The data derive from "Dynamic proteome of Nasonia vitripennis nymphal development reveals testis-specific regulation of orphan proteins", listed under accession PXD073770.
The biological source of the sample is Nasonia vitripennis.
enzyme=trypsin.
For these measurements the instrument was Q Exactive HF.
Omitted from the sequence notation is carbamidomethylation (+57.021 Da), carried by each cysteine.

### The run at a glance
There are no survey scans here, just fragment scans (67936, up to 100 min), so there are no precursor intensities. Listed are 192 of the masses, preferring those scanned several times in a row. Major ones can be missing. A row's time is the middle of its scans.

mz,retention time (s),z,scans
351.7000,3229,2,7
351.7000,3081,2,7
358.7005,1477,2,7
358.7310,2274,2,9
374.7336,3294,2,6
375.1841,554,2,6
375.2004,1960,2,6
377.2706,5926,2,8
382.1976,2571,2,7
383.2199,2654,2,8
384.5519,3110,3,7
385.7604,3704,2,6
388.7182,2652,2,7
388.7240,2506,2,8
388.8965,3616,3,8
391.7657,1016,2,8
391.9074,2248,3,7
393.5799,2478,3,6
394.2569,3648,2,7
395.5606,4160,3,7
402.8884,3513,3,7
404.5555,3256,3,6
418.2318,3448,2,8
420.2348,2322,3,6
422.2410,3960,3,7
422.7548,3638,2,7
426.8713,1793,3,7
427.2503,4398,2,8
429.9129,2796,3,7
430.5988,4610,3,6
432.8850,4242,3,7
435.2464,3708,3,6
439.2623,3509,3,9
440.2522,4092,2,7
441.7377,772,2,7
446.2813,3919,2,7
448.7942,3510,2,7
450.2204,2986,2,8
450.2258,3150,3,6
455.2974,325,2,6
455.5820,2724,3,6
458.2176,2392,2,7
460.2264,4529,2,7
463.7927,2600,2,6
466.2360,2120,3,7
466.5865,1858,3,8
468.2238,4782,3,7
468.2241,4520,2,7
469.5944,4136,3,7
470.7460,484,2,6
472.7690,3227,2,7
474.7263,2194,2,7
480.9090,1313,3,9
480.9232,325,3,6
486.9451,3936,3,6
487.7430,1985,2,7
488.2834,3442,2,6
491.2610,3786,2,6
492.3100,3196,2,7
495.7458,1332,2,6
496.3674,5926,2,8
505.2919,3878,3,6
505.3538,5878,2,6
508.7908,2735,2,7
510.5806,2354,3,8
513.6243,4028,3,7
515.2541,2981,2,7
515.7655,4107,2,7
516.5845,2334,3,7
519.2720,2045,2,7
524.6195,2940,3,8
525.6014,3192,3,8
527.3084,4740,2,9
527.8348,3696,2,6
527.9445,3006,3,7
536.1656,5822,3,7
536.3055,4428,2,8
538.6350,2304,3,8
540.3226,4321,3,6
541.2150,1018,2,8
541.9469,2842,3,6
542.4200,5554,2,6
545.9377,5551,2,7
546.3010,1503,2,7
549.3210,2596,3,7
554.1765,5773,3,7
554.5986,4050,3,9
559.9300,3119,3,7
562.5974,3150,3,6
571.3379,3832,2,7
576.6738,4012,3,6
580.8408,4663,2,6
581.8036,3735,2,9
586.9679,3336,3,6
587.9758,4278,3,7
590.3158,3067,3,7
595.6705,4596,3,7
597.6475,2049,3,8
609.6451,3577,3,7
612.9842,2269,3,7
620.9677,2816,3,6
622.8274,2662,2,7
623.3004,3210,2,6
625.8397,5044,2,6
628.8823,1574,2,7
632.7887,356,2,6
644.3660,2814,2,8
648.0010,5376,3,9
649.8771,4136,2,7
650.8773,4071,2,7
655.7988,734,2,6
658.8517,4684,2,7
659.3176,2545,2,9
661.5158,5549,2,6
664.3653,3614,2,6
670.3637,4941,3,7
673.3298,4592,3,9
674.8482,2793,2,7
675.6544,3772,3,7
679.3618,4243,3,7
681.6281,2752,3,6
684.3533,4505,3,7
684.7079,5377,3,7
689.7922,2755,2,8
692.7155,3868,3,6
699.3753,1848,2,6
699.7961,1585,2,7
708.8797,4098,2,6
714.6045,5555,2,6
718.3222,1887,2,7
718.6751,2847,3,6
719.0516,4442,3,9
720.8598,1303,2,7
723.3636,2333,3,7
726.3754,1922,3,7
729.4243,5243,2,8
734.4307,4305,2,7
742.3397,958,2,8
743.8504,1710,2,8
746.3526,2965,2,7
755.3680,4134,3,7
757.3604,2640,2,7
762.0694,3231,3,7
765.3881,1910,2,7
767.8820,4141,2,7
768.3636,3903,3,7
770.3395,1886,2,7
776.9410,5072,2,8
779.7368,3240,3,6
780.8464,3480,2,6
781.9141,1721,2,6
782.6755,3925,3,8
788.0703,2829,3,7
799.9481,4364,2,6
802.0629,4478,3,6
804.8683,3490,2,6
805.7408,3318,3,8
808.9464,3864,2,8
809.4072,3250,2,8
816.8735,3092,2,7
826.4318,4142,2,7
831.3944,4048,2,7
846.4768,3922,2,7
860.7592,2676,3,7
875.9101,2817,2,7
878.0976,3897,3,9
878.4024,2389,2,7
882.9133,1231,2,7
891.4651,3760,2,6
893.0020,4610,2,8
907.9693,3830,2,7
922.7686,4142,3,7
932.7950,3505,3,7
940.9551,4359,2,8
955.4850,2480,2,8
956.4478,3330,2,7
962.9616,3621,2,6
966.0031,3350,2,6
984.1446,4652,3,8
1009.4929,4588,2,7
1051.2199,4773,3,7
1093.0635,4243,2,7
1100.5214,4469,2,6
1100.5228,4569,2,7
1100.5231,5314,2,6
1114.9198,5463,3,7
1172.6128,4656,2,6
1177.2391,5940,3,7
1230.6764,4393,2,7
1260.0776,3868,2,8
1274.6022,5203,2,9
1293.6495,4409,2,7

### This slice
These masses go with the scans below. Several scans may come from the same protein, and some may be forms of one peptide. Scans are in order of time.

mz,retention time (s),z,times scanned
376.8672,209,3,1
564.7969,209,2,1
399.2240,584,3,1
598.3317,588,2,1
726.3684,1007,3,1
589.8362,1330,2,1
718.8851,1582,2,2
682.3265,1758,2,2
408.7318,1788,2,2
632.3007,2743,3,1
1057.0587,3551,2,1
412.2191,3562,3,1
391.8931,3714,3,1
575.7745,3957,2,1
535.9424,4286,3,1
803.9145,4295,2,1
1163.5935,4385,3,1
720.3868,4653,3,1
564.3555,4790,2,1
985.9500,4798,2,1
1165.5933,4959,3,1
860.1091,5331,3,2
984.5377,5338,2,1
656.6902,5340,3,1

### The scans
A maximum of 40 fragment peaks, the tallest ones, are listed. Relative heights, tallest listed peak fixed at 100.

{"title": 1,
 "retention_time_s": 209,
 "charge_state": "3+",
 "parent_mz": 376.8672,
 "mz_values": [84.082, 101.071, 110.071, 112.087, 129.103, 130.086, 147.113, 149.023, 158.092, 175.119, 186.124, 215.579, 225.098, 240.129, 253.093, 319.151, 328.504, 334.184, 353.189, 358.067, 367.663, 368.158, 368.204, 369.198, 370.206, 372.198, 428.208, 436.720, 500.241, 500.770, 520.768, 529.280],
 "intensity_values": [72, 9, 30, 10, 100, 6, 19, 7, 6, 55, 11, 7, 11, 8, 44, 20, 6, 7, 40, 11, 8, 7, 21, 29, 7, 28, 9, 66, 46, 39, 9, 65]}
Matched peaks: {"175.119": "y1", "436.720": "y7++", "500.770": "y8++", "334.184": "y8+++", "529.280": "y9++", "353.189": "y9+++", "500.241": "b5", "372.198": "b7++", "158.092": "y1-NH3", "368.204": "y3-H2O", "428.208": "y7-NH3++", "520.768": "y9-NH3++", "101.071": "a2", "186.124": "internal GK", "84.082": "immonium K-NH3", "112.087": "immonium R-NH3"}
Proposed sequence: AGKENSRPNR (confidence 99%)

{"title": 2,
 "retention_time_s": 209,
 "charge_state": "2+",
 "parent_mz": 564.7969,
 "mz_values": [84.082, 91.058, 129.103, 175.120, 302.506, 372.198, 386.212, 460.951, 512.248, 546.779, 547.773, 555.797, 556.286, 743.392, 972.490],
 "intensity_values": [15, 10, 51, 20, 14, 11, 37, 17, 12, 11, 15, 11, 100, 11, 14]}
Matched peaks: {"175.120": "y1", "386.212": "y3", "743.392": "b7", "372.198": "b7++", "555.797": "p-H2O++", "556.286": "p-NH3++", "84.082": "immonium K-NH3"}
Proposed sequence: AGKENSRPNR (confidence 60%)

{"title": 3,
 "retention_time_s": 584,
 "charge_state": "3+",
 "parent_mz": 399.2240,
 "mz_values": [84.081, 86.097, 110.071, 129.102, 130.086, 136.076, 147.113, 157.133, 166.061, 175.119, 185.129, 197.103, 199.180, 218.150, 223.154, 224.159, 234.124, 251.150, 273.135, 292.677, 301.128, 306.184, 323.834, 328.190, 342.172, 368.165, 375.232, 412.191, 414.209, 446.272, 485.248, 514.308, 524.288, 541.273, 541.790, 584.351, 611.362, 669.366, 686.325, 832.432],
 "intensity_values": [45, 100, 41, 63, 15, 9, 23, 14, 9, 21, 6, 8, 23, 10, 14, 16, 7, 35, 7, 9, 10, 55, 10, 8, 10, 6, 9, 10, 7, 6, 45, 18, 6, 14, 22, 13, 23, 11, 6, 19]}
Matched peaks: {"147.113": "y1", "218.150": "y2", "541.273": "y5", "669.366": "y6", "832.432": "y7", "485.248": "y8++", "323.834": "y8+++", "541.790": "y9++", "129.102": "y1-H2O", "130.086": "y1-NH3", "199.180": "a2", "223.154": "internal LH-CO", "251.150": "internal LH", "273.135": "internal HY-CO", "301.128": "internal HY", "84.081": "immonium K-NH3", "86.097": "immonium L/I", "110.071": "immonium H", "136.076": "immonium Y"}
Proposed sequence: ILHYKGEHAK (confidence 99%)

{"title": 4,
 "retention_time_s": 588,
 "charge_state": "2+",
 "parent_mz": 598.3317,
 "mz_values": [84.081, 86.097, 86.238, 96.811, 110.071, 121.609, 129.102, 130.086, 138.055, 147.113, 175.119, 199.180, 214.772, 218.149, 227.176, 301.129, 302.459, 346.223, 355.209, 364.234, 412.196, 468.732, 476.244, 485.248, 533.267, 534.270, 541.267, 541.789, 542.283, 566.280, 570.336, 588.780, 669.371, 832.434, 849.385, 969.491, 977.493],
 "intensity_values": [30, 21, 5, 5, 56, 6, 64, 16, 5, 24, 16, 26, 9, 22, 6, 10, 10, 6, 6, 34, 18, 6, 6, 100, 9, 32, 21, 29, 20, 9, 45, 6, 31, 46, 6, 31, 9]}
The same neutral mass as scan 3, in a different charge state and at about the same time. Recurring here: that scan's y1, y2, y5, y6, y7, y8++ and y9++.
Matched peaks: {"147.113": "y1", "218.149": "y2", "355.209": "y3", "541.267": "y5", "669.371": "y6", "832.434": "y7", "969.491": "y8", "485.248": "y8++", "541.789": "y9++", "227.176": "b2", "364.234": "b3", "129.102": "y1-H2O", "130.086": "y1-NH3", "476.244": "y8-H2O++", "346.223": "b3-H2O", "199.180": "a2", "301.129": "internal HY", "84.081": "immonium K-NH3", "86.097": "immonium L/I", "110.071": "immonium H"}
Proposed sequence: ILHYKGEHAK (confidence 99%)

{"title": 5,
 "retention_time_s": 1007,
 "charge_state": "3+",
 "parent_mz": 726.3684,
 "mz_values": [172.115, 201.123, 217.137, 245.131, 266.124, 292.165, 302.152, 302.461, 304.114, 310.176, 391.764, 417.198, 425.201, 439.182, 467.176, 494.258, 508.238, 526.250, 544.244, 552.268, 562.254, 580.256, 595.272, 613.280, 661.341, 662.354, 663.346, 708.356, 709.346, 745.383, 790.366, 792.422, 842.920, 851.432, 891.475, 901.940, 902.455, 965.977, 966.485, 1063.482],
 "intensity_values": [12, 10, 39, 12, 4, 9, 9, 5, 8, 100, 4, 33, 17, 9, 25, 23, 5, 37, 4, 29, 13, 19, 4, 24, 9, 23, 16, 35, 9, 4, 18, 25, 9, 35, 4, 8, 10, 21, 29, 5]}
Matched peaks: {"792.422": "y8", "891.475": "y9", "745.383": "y14++", "851.432": "y16++", "901.940": "y17++", "965.977": "y19++", "245.131": "b2", "302.152": "b3", "494.258": "y10-H2O++", "842.920": "y16-NH3++", "217.137": "a2", "966.485": "y19++ M+1"}
Proposed sequence: MLGATPDNKQNNVGTASSNKK picked at isotope +2 (confidence 90%)

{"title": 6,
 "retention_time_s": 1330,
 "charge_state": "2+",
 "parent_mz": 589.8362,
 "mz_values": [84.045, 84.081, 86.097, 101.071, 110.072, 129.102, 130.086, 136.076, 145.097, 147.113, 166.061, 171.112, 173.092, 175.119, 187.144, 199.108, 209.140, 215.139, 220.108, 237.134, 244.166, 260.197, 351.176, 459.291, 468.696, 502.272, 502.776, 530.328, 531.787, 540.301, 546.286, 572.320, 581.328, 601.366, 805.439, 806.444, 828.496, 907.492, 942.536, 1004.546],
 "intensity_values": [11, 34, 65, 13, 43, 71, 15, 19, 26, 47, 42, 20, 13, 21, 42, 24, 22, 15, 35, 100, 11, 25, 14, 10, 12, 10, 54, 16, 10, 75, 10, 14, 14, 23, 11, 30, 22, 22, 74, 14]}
Matched peaks: {"147.113": "y1", "260.197": "y2", "459.291": "y4", "530.328": "y5", "601.366": "y6", "828.496": "y8", "942.536": "y9", "540.301": "y10++", "237.134": "b2", "351.176": "b3", "129.102": "y1-H2O", "130.086": "y1-NH3", "531.787": "y10-NH3++", "209.140": "a2", "581.328": "p-NH3++", "84.045": "immonium Q-NH3", "84.081": "immonium K-NH3", "86.097": "immonium L/I", "101.071": "immonium Q", "110.072": "immonium H"}
Proposed sequence: VHNNLAAAQLK (confidence 99%)

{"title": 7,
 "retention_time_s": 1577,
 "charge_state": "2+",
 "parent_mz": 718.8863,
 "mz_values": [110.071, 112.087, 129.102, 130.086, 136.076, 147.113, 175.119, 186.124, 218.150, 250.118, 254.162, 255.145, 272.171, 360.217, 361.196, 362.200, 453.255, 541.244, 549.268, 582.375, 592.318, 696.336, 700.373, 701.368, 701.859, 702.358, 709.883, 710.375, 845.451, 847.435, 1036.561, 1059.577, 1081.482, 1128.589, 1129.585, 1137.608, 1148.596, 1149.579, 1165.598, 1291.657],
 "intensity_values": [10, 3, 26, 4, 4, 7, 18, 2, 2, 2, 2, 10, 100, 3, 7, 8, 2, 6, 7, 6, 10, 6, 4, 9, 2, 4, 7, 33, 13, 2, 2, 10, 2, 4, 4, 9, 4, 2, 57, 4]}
Matched peaks: none made
Proposed sequence: not identified

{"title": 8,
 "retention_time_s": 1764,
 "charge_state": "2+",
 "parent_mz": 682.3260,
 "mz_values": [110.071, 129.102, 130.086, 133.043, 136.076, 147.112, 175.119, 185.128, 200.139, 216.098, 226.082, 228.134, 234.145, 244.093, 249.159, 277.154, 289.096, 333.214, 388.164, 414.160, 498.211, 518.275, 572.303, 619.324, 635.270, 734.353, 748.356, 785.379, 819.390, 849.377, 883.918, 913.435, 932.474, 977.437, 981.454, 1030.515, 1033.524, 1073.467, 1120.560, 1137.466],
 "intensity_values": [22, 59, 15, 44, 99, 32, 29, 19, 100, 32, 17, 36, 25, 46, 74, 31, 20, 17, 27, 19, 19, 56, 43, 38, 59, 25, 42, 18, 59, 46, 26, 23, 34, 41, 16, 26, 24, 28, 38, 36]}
Matched peaks: {"175.119": "y1", "498.211": "y3", "635.270": "y4", "748.356": "y5", "819.390": "y6", "932.474": "y7", "1033.524": "y8", "1120.560": "y9", "244.093": "b2", "226.082": "b2-H2O", "414.160": "b4-H2O", "216.098": "a2", "110.071": "immonium H", "133.043": "immonium C(cam)", "136.076": "immonium Y"}
Proposed sequence: NESTLAIHCYR (confidence 99%)
Another precursor seems to contribute: NLCQDDTPM[Oxidation]VR [z=2] - b2 228.134, b3 388.164, y4 518.275, y5 619.324, y6 734.353, y7 849.377, y8 977.437, y9 1137.466

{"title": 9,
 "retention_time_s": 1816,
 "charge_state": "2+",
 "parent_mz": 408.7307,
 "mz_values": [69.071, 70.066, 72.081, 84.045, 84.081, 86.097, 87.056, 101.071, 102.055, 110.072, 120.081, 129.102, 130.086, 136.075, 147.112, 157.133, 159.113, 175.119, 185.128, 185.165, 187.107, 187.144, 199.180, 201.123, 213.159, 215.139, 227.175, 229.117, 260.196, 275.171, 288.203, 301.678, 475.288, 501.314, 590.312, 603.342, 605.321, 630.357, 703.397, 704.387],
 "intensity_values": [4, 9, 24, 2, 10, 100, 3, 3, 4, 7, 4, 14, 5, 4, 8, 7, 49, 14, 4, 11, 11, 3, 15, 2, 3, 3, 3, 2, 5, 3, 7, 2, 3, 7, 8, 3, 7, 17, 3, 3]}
Matched peaks: {"175.119": "y1", "288.203": "y2", "501.314": "y4", "630.357": "y5", "187.107": "b2", "159.113": "a2", "185.165": "internal VL-CO", "201.123": "internal VE-CO", "213.159": "internal VL", "229.117": "internal VE", "72.081": "immonium V", "84.045": "immonium E-H2O", "86.097": "immonium L/I", "87.056": "immonium N", "102.055": "immonium E"}
Proposed sequence: SVENVLR (confidence 90%)

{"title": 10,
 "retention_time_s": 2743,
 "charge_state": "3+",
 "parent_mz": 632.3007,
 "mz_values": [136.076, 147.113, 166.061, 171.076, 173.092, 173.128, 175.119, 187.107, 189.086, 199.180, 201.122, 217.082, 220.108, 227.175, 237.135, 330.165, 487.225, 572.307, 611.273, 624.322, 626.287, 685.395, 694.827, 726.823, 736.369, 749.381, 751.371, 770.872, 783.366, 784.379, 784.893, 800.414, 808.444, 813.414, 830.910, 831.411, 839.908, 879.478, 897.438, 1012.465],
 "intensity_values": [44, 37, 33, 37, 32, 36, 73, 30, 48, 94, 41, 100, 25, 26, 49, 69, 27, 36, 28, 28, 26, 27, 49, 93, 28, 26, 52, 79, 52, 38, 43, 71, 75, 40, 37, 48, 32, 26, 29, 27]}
Matched peaks: {"147.113": "y1", "726.823": "y12++", "783.366": "y13++", "839.908": "y14++", "217.082": "b2", "330.165": "b3", "694.827": "y12-CH4SO++", "751.371": "y13-CH4SO++", "189.086": "a2"}
Proposed sequence: TDLISDNFDKVM[Oxidation]ESHK (confidence 90%)

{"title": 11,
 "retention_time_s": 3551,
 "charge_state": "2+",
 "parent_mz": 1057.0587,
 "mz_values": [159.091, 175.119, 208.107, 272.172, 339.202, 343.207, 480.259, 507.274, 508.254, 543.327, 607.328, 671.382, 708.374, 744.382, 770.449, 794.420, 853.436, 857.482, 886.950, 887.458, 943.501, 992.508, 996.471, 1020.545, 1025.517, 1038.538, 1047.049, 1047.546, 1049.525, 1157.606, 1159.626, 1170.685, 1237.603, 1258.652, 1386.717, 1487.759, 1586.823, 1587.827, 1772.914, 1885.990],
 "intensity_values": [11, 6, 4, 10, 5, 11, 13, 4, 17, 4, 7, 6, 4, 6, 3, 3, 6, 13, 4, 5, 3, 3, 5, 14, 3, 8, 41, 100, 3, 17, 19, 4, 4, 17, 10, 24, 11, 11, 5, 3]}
Matched peaks: none made
Proposed sequence: no peptide assigned

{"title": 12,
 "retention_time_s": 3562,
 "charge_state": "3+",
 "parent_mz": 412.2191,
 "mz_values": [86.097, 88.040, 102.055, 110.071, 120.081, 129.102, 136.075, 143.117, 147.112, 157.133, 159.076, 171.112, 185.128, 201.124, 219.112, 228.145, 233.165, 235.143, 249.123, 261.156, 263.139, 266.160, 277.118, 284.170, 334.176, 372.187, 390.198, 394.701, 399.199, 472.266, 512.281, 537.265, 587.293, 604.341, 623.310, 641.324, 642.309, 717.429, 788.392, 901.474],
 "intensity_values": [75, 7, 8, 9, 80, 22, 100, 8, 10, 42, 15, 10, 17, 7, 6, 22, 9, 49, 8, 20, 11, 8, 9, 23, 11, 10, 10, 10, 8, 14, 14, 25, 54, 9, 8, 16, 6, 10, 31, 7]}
Matched peaks: {"147.112": "y1", "284.170": "y2", "399.199": "y3", "512.281": "y4", "641.324": "y5", "788.392": "y6", "394.701": "y6++", "901.474": "y7", "263.139": "b2", "334.176": "b3", "129.102": "y1-H2O", "266.160": "y2-H2O", "623.310": "y5-H2O", "235.143": "a2", "143.117": "internal VA-CO", "157.133": "internal AL-CO", "171.112": "internal VA", "185.128": "internal AL", "249.123": "internal FE-CO", "277.118": "internal FE", "86.097": "immonium L/I", "88.040": "immonium D", "102.055": "immonium E", "110.071": "immonium H", "120.081": "immonium F", "136.075": "immonium Y"}
Proposed sequence: YVALFELDHK (confidence 99%)
Another precursor seems to contribute: RAPFDLFENK [z=3] - b2 228.145, y2 261.156, y3 390.198, b4 472.266, y4 537.265, b5 587.293

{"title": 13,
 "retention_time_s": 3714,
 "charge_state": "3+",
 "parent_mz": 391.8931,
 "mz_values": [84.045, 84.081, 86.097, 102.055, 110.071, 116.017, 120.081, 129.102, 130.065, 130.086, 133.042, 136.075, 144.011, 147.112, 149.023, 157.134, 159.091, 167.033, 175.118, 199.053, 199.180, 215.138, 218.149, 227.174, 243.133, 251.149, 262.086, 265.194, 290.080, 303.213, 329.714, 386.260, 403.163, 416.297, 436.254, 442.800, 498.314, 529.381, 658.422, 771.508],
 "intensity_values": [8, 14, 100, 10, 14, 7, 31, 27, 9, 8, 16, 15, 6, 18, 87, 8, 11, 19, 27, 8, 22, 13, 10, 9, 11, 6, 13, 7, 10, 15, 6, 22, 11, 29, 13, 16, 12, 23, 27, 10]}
Matched peaks: {"175.118": "y1", "303.213": "y2", "416.297": "y3", "529.381": "y4", "265.194": "y4++", "658.422": "y5", "329.714": "y5++", "771.508": "y6", "386.260": "y6++", "442.800": "y7++", "290.080": "b2", "403.163": "b3", "498.314": "y8-H2O++", "133.042": "a1", "262.086": "a2", "199.180": "internal LL-CO", "215.138": "internal EL-CO", "227.174": "internal LL", "243.133": "internal EL", "84.045": "immonium E-H2O", "84.081": "immonium K-NH3", "86.097": "immonium L/I", "102.055": "immonium E"}
Proposed sequence: CELLEILKR (confidence 99%)

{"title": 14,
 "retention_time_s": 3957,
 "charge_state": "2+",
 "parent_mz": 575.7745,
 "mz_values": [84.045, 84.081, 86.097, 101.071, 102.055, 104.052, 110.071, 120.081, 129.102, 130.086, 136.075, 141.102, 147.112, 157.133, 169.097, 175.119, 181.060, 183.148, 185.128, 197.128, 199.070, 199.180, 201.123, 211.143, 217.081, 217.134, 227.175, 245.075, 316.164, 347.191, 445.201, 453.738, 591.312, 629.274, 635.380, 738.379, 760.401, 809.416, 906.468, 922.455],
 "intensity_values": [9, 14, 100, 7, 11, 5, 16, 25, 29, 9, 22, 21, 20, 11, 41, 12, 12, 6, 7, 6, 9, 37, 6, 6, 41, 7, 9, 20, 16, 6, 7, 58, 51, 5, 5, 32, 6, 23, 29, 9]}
Matched peaks: {"147.112": "y1", "347.191": "y3", "591.312": "y5", "738.379": "y6", "809.416": "y7", "906.468": "y8", "453.738": "y8++", "245.075": "b2", "129.102": "y1-H2O", "130.086": "y1-NH3", "217.081": "a2", "141.102": "internal PA-CO", "169.097": "internal PA", "316.164": "internal PAF", "84.045": "immonium E-H2O", "84.081": "immonium K-NH3", "102.055": "immonium E", "120.081": "immonium F"}
Proposed sequence: DEPAFPFAEK (confidence 99%)

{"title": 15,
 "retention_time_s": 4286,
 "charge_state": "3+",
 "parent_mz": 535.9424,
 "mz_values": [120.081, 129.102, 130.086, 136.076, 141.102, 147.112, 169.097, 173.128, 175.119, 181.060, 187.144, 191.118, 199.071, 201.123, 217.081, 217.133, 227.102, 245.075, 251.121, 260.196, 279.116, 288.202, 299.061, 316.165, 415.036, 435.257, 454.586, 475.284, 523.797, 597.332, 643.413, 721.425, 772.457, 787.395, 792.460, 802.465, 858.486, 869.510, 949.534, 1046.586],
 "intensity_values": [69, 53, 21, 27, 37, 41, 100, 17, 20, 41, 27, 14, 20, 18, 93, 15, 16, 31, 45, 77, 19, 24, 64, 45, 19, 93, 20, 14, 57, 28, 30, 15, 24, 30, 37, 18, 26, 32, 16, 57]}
Compared with scan 14, this peptide measures about 455.27 Da heavier. The peaks in common include that scan's b2 and y1. Moved by the same mass: scan 14's y3 to 802.465 (y7 here), y5 to 1046.586 (y9 here).
Matched peaks: {"147.112": "y1", "260.196": "y2", "802.465": "y7", "949.534": "y8", "1046.586": "y9", "523.797": "y9++", "597.332": "y10++", "454.586": "y12+++", "245.075": "b2", "129.102": "y1-H2O", "130.086": "y1-NH3", "217.081": "a2", "316.165": "internal PAF", "120.081": "immonium F"}
Proposed sequence: DEPAFPFAEKVDLK (confidence 99%)

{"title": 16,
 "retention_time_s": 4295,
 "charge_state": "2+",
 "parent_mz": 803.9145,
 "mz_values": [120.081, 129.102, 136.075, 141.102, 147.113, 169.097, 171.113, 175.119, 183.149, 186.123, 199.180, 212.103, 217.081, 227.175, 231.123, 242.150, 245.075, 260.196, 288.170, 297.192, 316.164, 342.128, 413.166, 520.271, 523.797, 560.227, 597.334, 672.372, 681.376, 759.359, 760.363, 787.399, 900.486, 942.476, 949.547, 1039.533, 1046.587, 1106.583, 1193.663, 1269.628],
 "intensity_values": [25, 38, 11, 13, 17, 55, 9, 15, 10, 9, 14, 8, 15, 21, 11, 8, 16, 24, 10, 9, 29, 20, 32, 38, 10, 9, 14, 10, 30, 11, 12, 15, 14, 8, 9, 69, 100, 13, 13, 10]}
Matched peaks: {"147.113": "y1", "260.196": "y2", "1046.587": "y9", "523.797": "y9++", "1193.663": "y10", "597.334": "y10++", "681.376": "y12++", "245.075": "b2", "342.128": "b3", "413.166": "b4", "129.102": "y1-H2O", "672.372": "y12-H2O++", "217.081": "a2", "141.102": "internal PA-CO", "169.097": "internal PA", "316.164": "internal PAF", "120.081": "immonium F"}
Proposed sequence: DEPAFPFAEKVDLK picked at isotope +1 (confidence 99%)

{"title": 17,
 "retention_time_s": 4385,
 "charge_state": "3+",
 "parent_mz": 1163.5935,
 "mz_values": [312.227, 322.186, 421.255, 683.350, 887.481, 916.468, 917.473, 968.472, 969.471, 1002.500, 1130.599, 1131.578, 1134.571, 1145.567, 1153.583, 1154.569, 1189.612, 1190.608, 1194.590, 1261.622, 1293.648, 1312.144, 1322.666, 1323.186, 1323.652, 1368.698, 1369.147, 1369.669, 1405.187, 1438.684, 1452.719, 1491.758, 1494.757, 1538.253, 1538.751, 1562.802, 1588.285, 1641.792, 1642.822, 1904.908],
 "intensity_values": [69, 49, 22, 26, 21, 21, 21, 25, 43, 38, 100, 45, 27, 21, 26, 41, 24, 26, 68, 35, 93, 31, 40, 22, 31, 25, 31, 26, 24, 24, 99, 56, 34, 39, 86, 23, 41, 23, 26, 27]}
Matched peaks: none made
Proposed sequence: unassigned

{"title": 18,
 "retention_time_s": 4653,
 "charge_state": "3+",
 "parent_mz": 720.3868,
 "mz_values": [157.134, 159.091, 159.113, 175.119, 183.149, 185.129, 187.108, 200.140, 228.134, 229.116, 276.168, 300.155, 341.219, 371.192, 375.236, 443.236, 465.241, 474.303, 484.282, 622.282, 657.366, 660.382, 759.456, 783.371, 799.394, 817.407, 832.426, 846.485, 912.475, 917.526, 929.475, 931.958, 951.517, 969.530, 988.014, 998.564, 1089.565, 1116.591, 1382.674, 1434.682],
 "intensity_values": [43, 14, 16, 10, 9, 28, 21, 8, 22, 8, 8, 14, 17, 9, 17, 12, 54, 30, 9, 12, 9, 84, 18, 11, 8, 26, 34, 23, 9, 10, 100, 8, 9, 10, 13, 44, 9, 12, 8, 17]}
Matched peaks: {"175.119": "y1", "276.168": "y2", "375.236": "y3", "474.303": "y4", "660.382": "y5", "759.456": "y6", "846.485": "y7", "917.526": "y8", "1089.565": "y10", "1434.682": "y13", "988.014": "y18++", "185.129": "b2", "484.282": "b5", "1382.674": "b14-H2O", "157.134": "a2", "300.155": "internal IDA", "159.091": "immonium W"}
Proposed sequence: AIIDAIKTEDGDASVWVVTR (confidence 90%)
Another precursor seems to contribute: SVIPEKDVTFLPPITQMDK [z=3] - b2 187.108, y7 832.426, y8 929.475, b9 969.530, b10 1116.591

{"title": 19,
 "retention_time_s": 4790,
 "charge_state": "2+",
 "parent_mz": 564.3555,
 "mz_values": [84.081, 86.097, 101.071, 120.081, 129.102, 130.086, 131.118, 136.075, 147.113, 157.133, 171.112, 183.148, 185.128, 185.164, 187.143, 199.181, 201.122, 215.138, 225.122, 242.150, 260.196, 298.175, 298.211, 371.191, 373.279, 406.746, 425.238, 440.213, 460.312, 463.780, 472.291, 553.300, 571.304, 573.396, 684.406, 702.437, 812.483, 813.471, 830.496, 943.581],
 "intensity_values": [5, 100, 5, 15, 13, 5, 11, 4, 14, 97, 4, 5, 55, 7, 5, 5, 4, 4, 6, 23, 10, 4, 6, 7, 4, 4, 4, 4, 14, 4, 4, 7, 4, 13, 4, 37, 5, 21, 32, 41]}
Matched peaks: {"147.113": "y1", "260.196": "y2", "373.279": "y3", "460.312": "y4", "573.396": "y5", "702.437": "y6", "830.496": "y7", "943.581": "y8", "472.291": "y8++", "185.128": "b2", "298.211": "b3", "129.102": "y1-H2O", "130.086": "y1-NH3", "812.483": "y7-H2O", "813.471": "y7-NH3", "406.746": "y7-H2O++", "463.780": "y8-NH3++", "157.133": "a2", "201.122": "internal LS", "242.150": "internal LQ", "371.191": "internal LQE", "84.081": "immonium K-NH3", "86.097": "immonium L/I", "101.071": "immonium Q"}
Proposed sequence: AILQELSILK (confidence 99%)

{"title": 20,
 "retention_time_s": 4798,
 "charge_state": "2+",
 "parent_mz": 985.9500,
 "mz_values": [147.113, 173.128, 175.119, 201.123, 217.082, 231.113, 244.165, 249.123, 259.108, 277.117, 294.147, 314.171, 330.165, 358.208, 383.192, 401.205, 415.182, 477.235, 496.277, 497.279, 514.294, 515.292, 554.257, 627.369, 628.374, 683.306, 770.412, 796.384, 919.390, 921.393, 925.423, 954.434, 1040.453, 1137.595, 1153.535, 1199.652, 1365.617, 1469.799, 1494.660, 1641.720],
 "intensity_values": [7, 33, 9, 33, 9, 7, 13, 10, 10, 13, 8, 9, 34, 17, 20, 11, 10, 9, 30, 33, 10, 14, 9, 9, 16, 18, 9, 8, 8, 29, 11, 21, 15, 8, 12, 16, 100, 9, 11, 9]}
Matched peaks: {"175.119": "y1", "554.257": "y4", "796.384": "y6", "925.423": "y7", "1040.453": "y8", "1153.535": "y9", "1365.617": "y11", "1494.660": "y12", "1641.720": "y13", "201.123": "b2", "330.165": "b3", "477.235": "b4", "173.128": "a2", "217.082": "internal SE", "249.123": "internal EF-CO", "259.108": "internal EF-H2O", "277.117": "internal EF"}
Proposed sequence: SIEFEPDIDELEYSER (confidence 99%)

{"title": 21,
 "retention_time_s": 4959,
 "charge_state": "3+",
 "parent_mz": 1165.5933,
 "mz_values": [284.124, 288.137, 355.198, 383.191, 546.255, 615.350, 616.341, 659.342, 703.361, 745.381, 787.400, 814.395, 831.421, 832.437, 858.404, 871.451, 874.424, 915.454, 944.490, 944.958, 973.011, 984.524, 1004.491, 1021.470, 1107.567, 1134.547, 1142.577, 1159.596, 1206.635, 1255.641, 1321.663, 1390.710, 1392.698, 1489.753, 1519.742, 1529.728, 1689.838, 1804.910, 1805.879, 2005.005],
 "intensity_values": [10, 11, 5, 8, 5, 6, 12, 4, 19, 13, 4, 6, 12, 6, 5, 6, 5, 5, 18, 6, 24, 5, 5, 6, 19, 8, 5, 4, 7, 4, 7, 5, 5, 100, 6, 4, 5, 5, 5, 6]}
Matched peaks: {"703.361": "y7", "831.421": "y8", "1107.567": "y10", "1206.635": "y11", "1321.663": "y12", "1392.698": "y13", "1489.753": "y14", "745.381": "y14++", "288.137": "b3", "858.404": "b8", "1021.470": "b9", "1134.547": "b10", "1390.710": "b12", "1519.742": "b13", "1689.838": "b15", "2005.005": "b18", "814.395": "y8-NH3", "944.958": "b17-NH3++", "284.124": "internal PAD", "383.191": "internal VPAD", "546.255": "internal PADVY", "659.342": "internal PADVYL"}
Proposed sequence: MGVVNDLEYLKQEGIDTVPADVYLQSPDSVAK picked at isotope +1 (confidence 99%)

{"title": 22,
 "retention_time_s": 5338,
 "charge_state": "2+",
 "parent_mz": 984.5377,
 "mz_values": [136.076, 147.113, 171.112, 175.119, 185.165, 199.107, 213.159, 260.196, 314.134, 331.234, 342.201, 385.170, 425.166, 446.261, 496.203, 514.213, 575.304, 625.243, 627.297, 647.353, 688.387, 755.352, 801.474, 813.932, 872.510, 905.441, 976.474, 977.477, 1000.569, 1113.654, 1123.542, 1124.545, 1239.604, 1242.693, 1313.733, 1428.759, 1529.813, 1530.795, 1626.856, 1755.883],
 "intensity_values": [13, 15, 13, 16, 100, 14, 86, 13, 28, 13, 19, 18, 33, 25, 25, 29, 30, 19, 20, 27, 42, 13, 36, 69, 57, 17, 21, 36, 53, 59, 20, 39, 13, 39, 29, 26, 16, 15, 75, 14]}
Matched peaks: {"147.113": "y1", "260.196": "y2", "331.234": "y3", "446.261": "y4", "575.304": "y5", "688.387": "y6", "801.474": "y7", "872.510": "y8", "1000.569": "y9", "1113.654": "y10", "1242.693": "y11", "1313.733": "y12", "1428.759": "y13", "1529.813": "y14", "1626.856": "y15", "813.932": "y15++", "213.159": "b2", "342.201": "b3", "185.165": "a2", "171.112": "internal PT-CO", "199.107": "internal PT", "314.134": "internal PTD", "385.170": "internal PTDA", "514.213": "internal PTDAE", "627.297": "internal PTDAEL"}
Proposed sequence: VIEPTDAELQALLEDALK (confidence 90%)
Another precursor seems to contribute: SANSLEELTHGVLDASSLFAEEPDLFR [z=3] - y1 175.119, y5 647.353, y7 905.441, y8 976.474, y9 1123.542

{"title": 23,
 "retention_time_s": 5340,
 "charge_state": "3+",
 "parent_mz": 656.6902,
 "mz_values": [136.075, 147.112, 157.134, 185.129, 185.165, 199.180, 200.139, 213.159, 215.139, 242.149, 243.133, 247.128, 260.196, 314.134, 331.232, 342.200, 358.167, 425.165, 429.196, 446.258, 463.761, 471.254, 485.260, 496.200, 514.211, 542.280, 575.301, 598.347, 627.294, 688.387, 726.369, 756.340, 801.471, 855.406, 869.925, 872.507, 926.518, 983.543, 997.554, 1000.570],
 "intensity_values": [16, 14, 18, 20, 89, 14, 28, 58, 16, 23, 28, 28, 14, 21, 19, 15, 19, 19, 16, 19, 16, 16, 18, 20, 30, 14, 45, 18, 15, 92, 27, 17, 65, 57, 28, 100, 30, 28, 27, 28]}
The same neutral mass as scan 22, at another charge and at about the same time. Recurring here: scan 22's y2, y3, y4, y5, y6, y7, y8 and y9.
Matched peaks: {"147.112": "y1", "260.196": "y2", "331.232": "y3", "446.258": "y4", "575.301": "y5", "688.387": "y6", "801.471": "y7", "872.507": "y8", "1000.570": "y9", "213.159": "b2", "342.200": "b3", "726.369": "b7", "855.406": "b8", "983.543": "y9-NH3", "869.925": "y16-NH3++", "185.165": "a2", "157.134": "internal AL-CO", "185.129": "internal AL", "215.139": "internal IE-CO", "242.149": "internal LQ", "243.133": "internal IE", "314.134": "internal PTD", "429.196": "internal DAEL", "514.211": "internal PTDAE", "627.294": "internal PTDAEL"}
Proposed sequence: VIEPTDAELQALLEDALK (confidence 99%)

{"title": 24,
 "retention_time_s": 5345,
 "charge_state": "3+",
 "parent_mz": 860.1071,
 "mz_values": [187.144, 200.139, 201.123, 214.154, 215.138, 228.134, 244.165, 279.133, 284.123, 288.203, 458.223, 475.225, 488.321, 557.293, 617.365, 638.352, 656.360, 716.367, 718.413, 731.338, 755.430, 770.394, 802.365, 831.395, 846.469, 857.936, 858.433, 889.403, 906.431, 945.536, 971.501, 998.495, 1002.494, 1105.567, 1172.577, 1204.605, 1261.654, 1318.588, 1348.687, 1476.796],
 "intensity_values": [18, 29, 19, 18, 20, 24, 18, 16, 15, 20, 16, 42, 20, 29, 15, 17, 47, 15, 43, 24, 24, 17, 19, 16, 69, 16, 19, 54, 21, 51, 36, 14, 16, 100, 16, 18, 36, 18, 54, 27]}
Matched peaks: none made
Proposed sequence: no peptide assigned

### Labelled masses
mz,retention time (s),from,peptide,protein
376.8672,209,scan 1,AGKENSRPNR,peptidylprolyl isomerase (A0A7M7H695)
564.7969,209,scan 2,AGKENSRPNR (uncertain),"peptidylprolyl isomerase (A0A7M7H695), if the peptide is right"
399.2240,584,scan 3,ILHYKGEHAK,peptidylprolyl isomerase (A0A7M7H695)
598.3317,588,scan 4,ILHYKGEHAK,peptidylprolyl isomerase (A0A7M7H695)
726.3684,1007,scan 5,MLGATPDNKQNNVGTASSNKK picked at isotope +2,peptidylprolyl isomerase (A0A7M7H695)
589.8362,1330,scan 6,VHNNLAAAQLK,peptidylprolyl isomerase (A0A7M7H695)
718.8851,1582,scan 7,unknown,-
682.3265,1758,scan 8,NESTLAIHCYR,peptidylprolyl isomerase (A0A7M7H695)
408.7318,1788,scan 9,SVENVLR,peptidylprolyl isomerase (A0A7M7H695)
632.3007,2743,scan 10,TDLISDNFDKVM[Oxidation]ESHK,Short-chain dehydrogenase (A0A7M7TBH7)
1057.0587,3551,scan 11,unknown,-
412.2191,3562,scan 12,YVALFELDHK,Short-chain dehydrogenase (A0A7M7TBH7)
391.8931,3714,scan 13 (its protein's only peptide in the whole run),CELLEILKR,Transient receptor ion channel domain-containing protein (A0A7M7LQH2) (rests on one peptide)
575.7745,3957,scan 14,DEPAFPFAEK,Short-chain dehydrogenase (A0A7M7TBH7)
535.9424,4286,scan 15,DEPAFPFAEKVDLK,Short-chain dehydrogenase (A0A7M7TBH7)
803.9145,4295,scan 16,DEPAFPFAEKVDLK picked at isotope +1,Short-chain dehydrogenase (A0A7M7TBH7)
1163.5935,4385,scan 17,unknown,-
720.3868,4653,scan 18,AIIDAIKTEDGDASVWVVTR,Short-chain dehydrogenase (A0A7M7TBH7)
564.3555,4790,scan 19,AILQELSILK,peptidylprolyl isomerase (A0A7M7H695)
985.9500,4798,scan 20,SIEFEPDIDELEYSER,peptidylprolyl isomerase (A0A7M7H695)
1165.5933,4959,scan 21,MGVVNDLEYLKQEGIDTVPADVYLQSPDSVAK picked at isotope +1,Short-chain dehydrogenase (A0A7M7TBH7)
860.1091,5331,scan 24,unknown,-
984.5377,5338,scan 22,VIEPTDAELQALLEDALK,peptidylprolyl isomerase (A0A7M7H695)
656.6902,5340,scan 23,VIEPTDAELQALLEDALK,peptidylprolyl isomerase (A0A7M7H695)

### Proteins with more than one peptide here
- Scans 1, 3, 4, 5, 6, 8, 9, 19, 20, 22 and 23: 9 peptides of peptidylprolyl isomerase (100679156, A0A7M7H695). These scans cover residues 62-71, 159-174, 192-202, 225-253, 263-269, 284-293, 310-319 and 336-356 of its 383 residues. Scan 2 may belong here too.
- Scans 10, 12, 14, 15, 16, 18 and 21: 6 peptides of Short-chain dehydrogenase (A0A7M7TBH7). These scans cover residues 40-49, 76-91 and 198-263 of its 266 residues.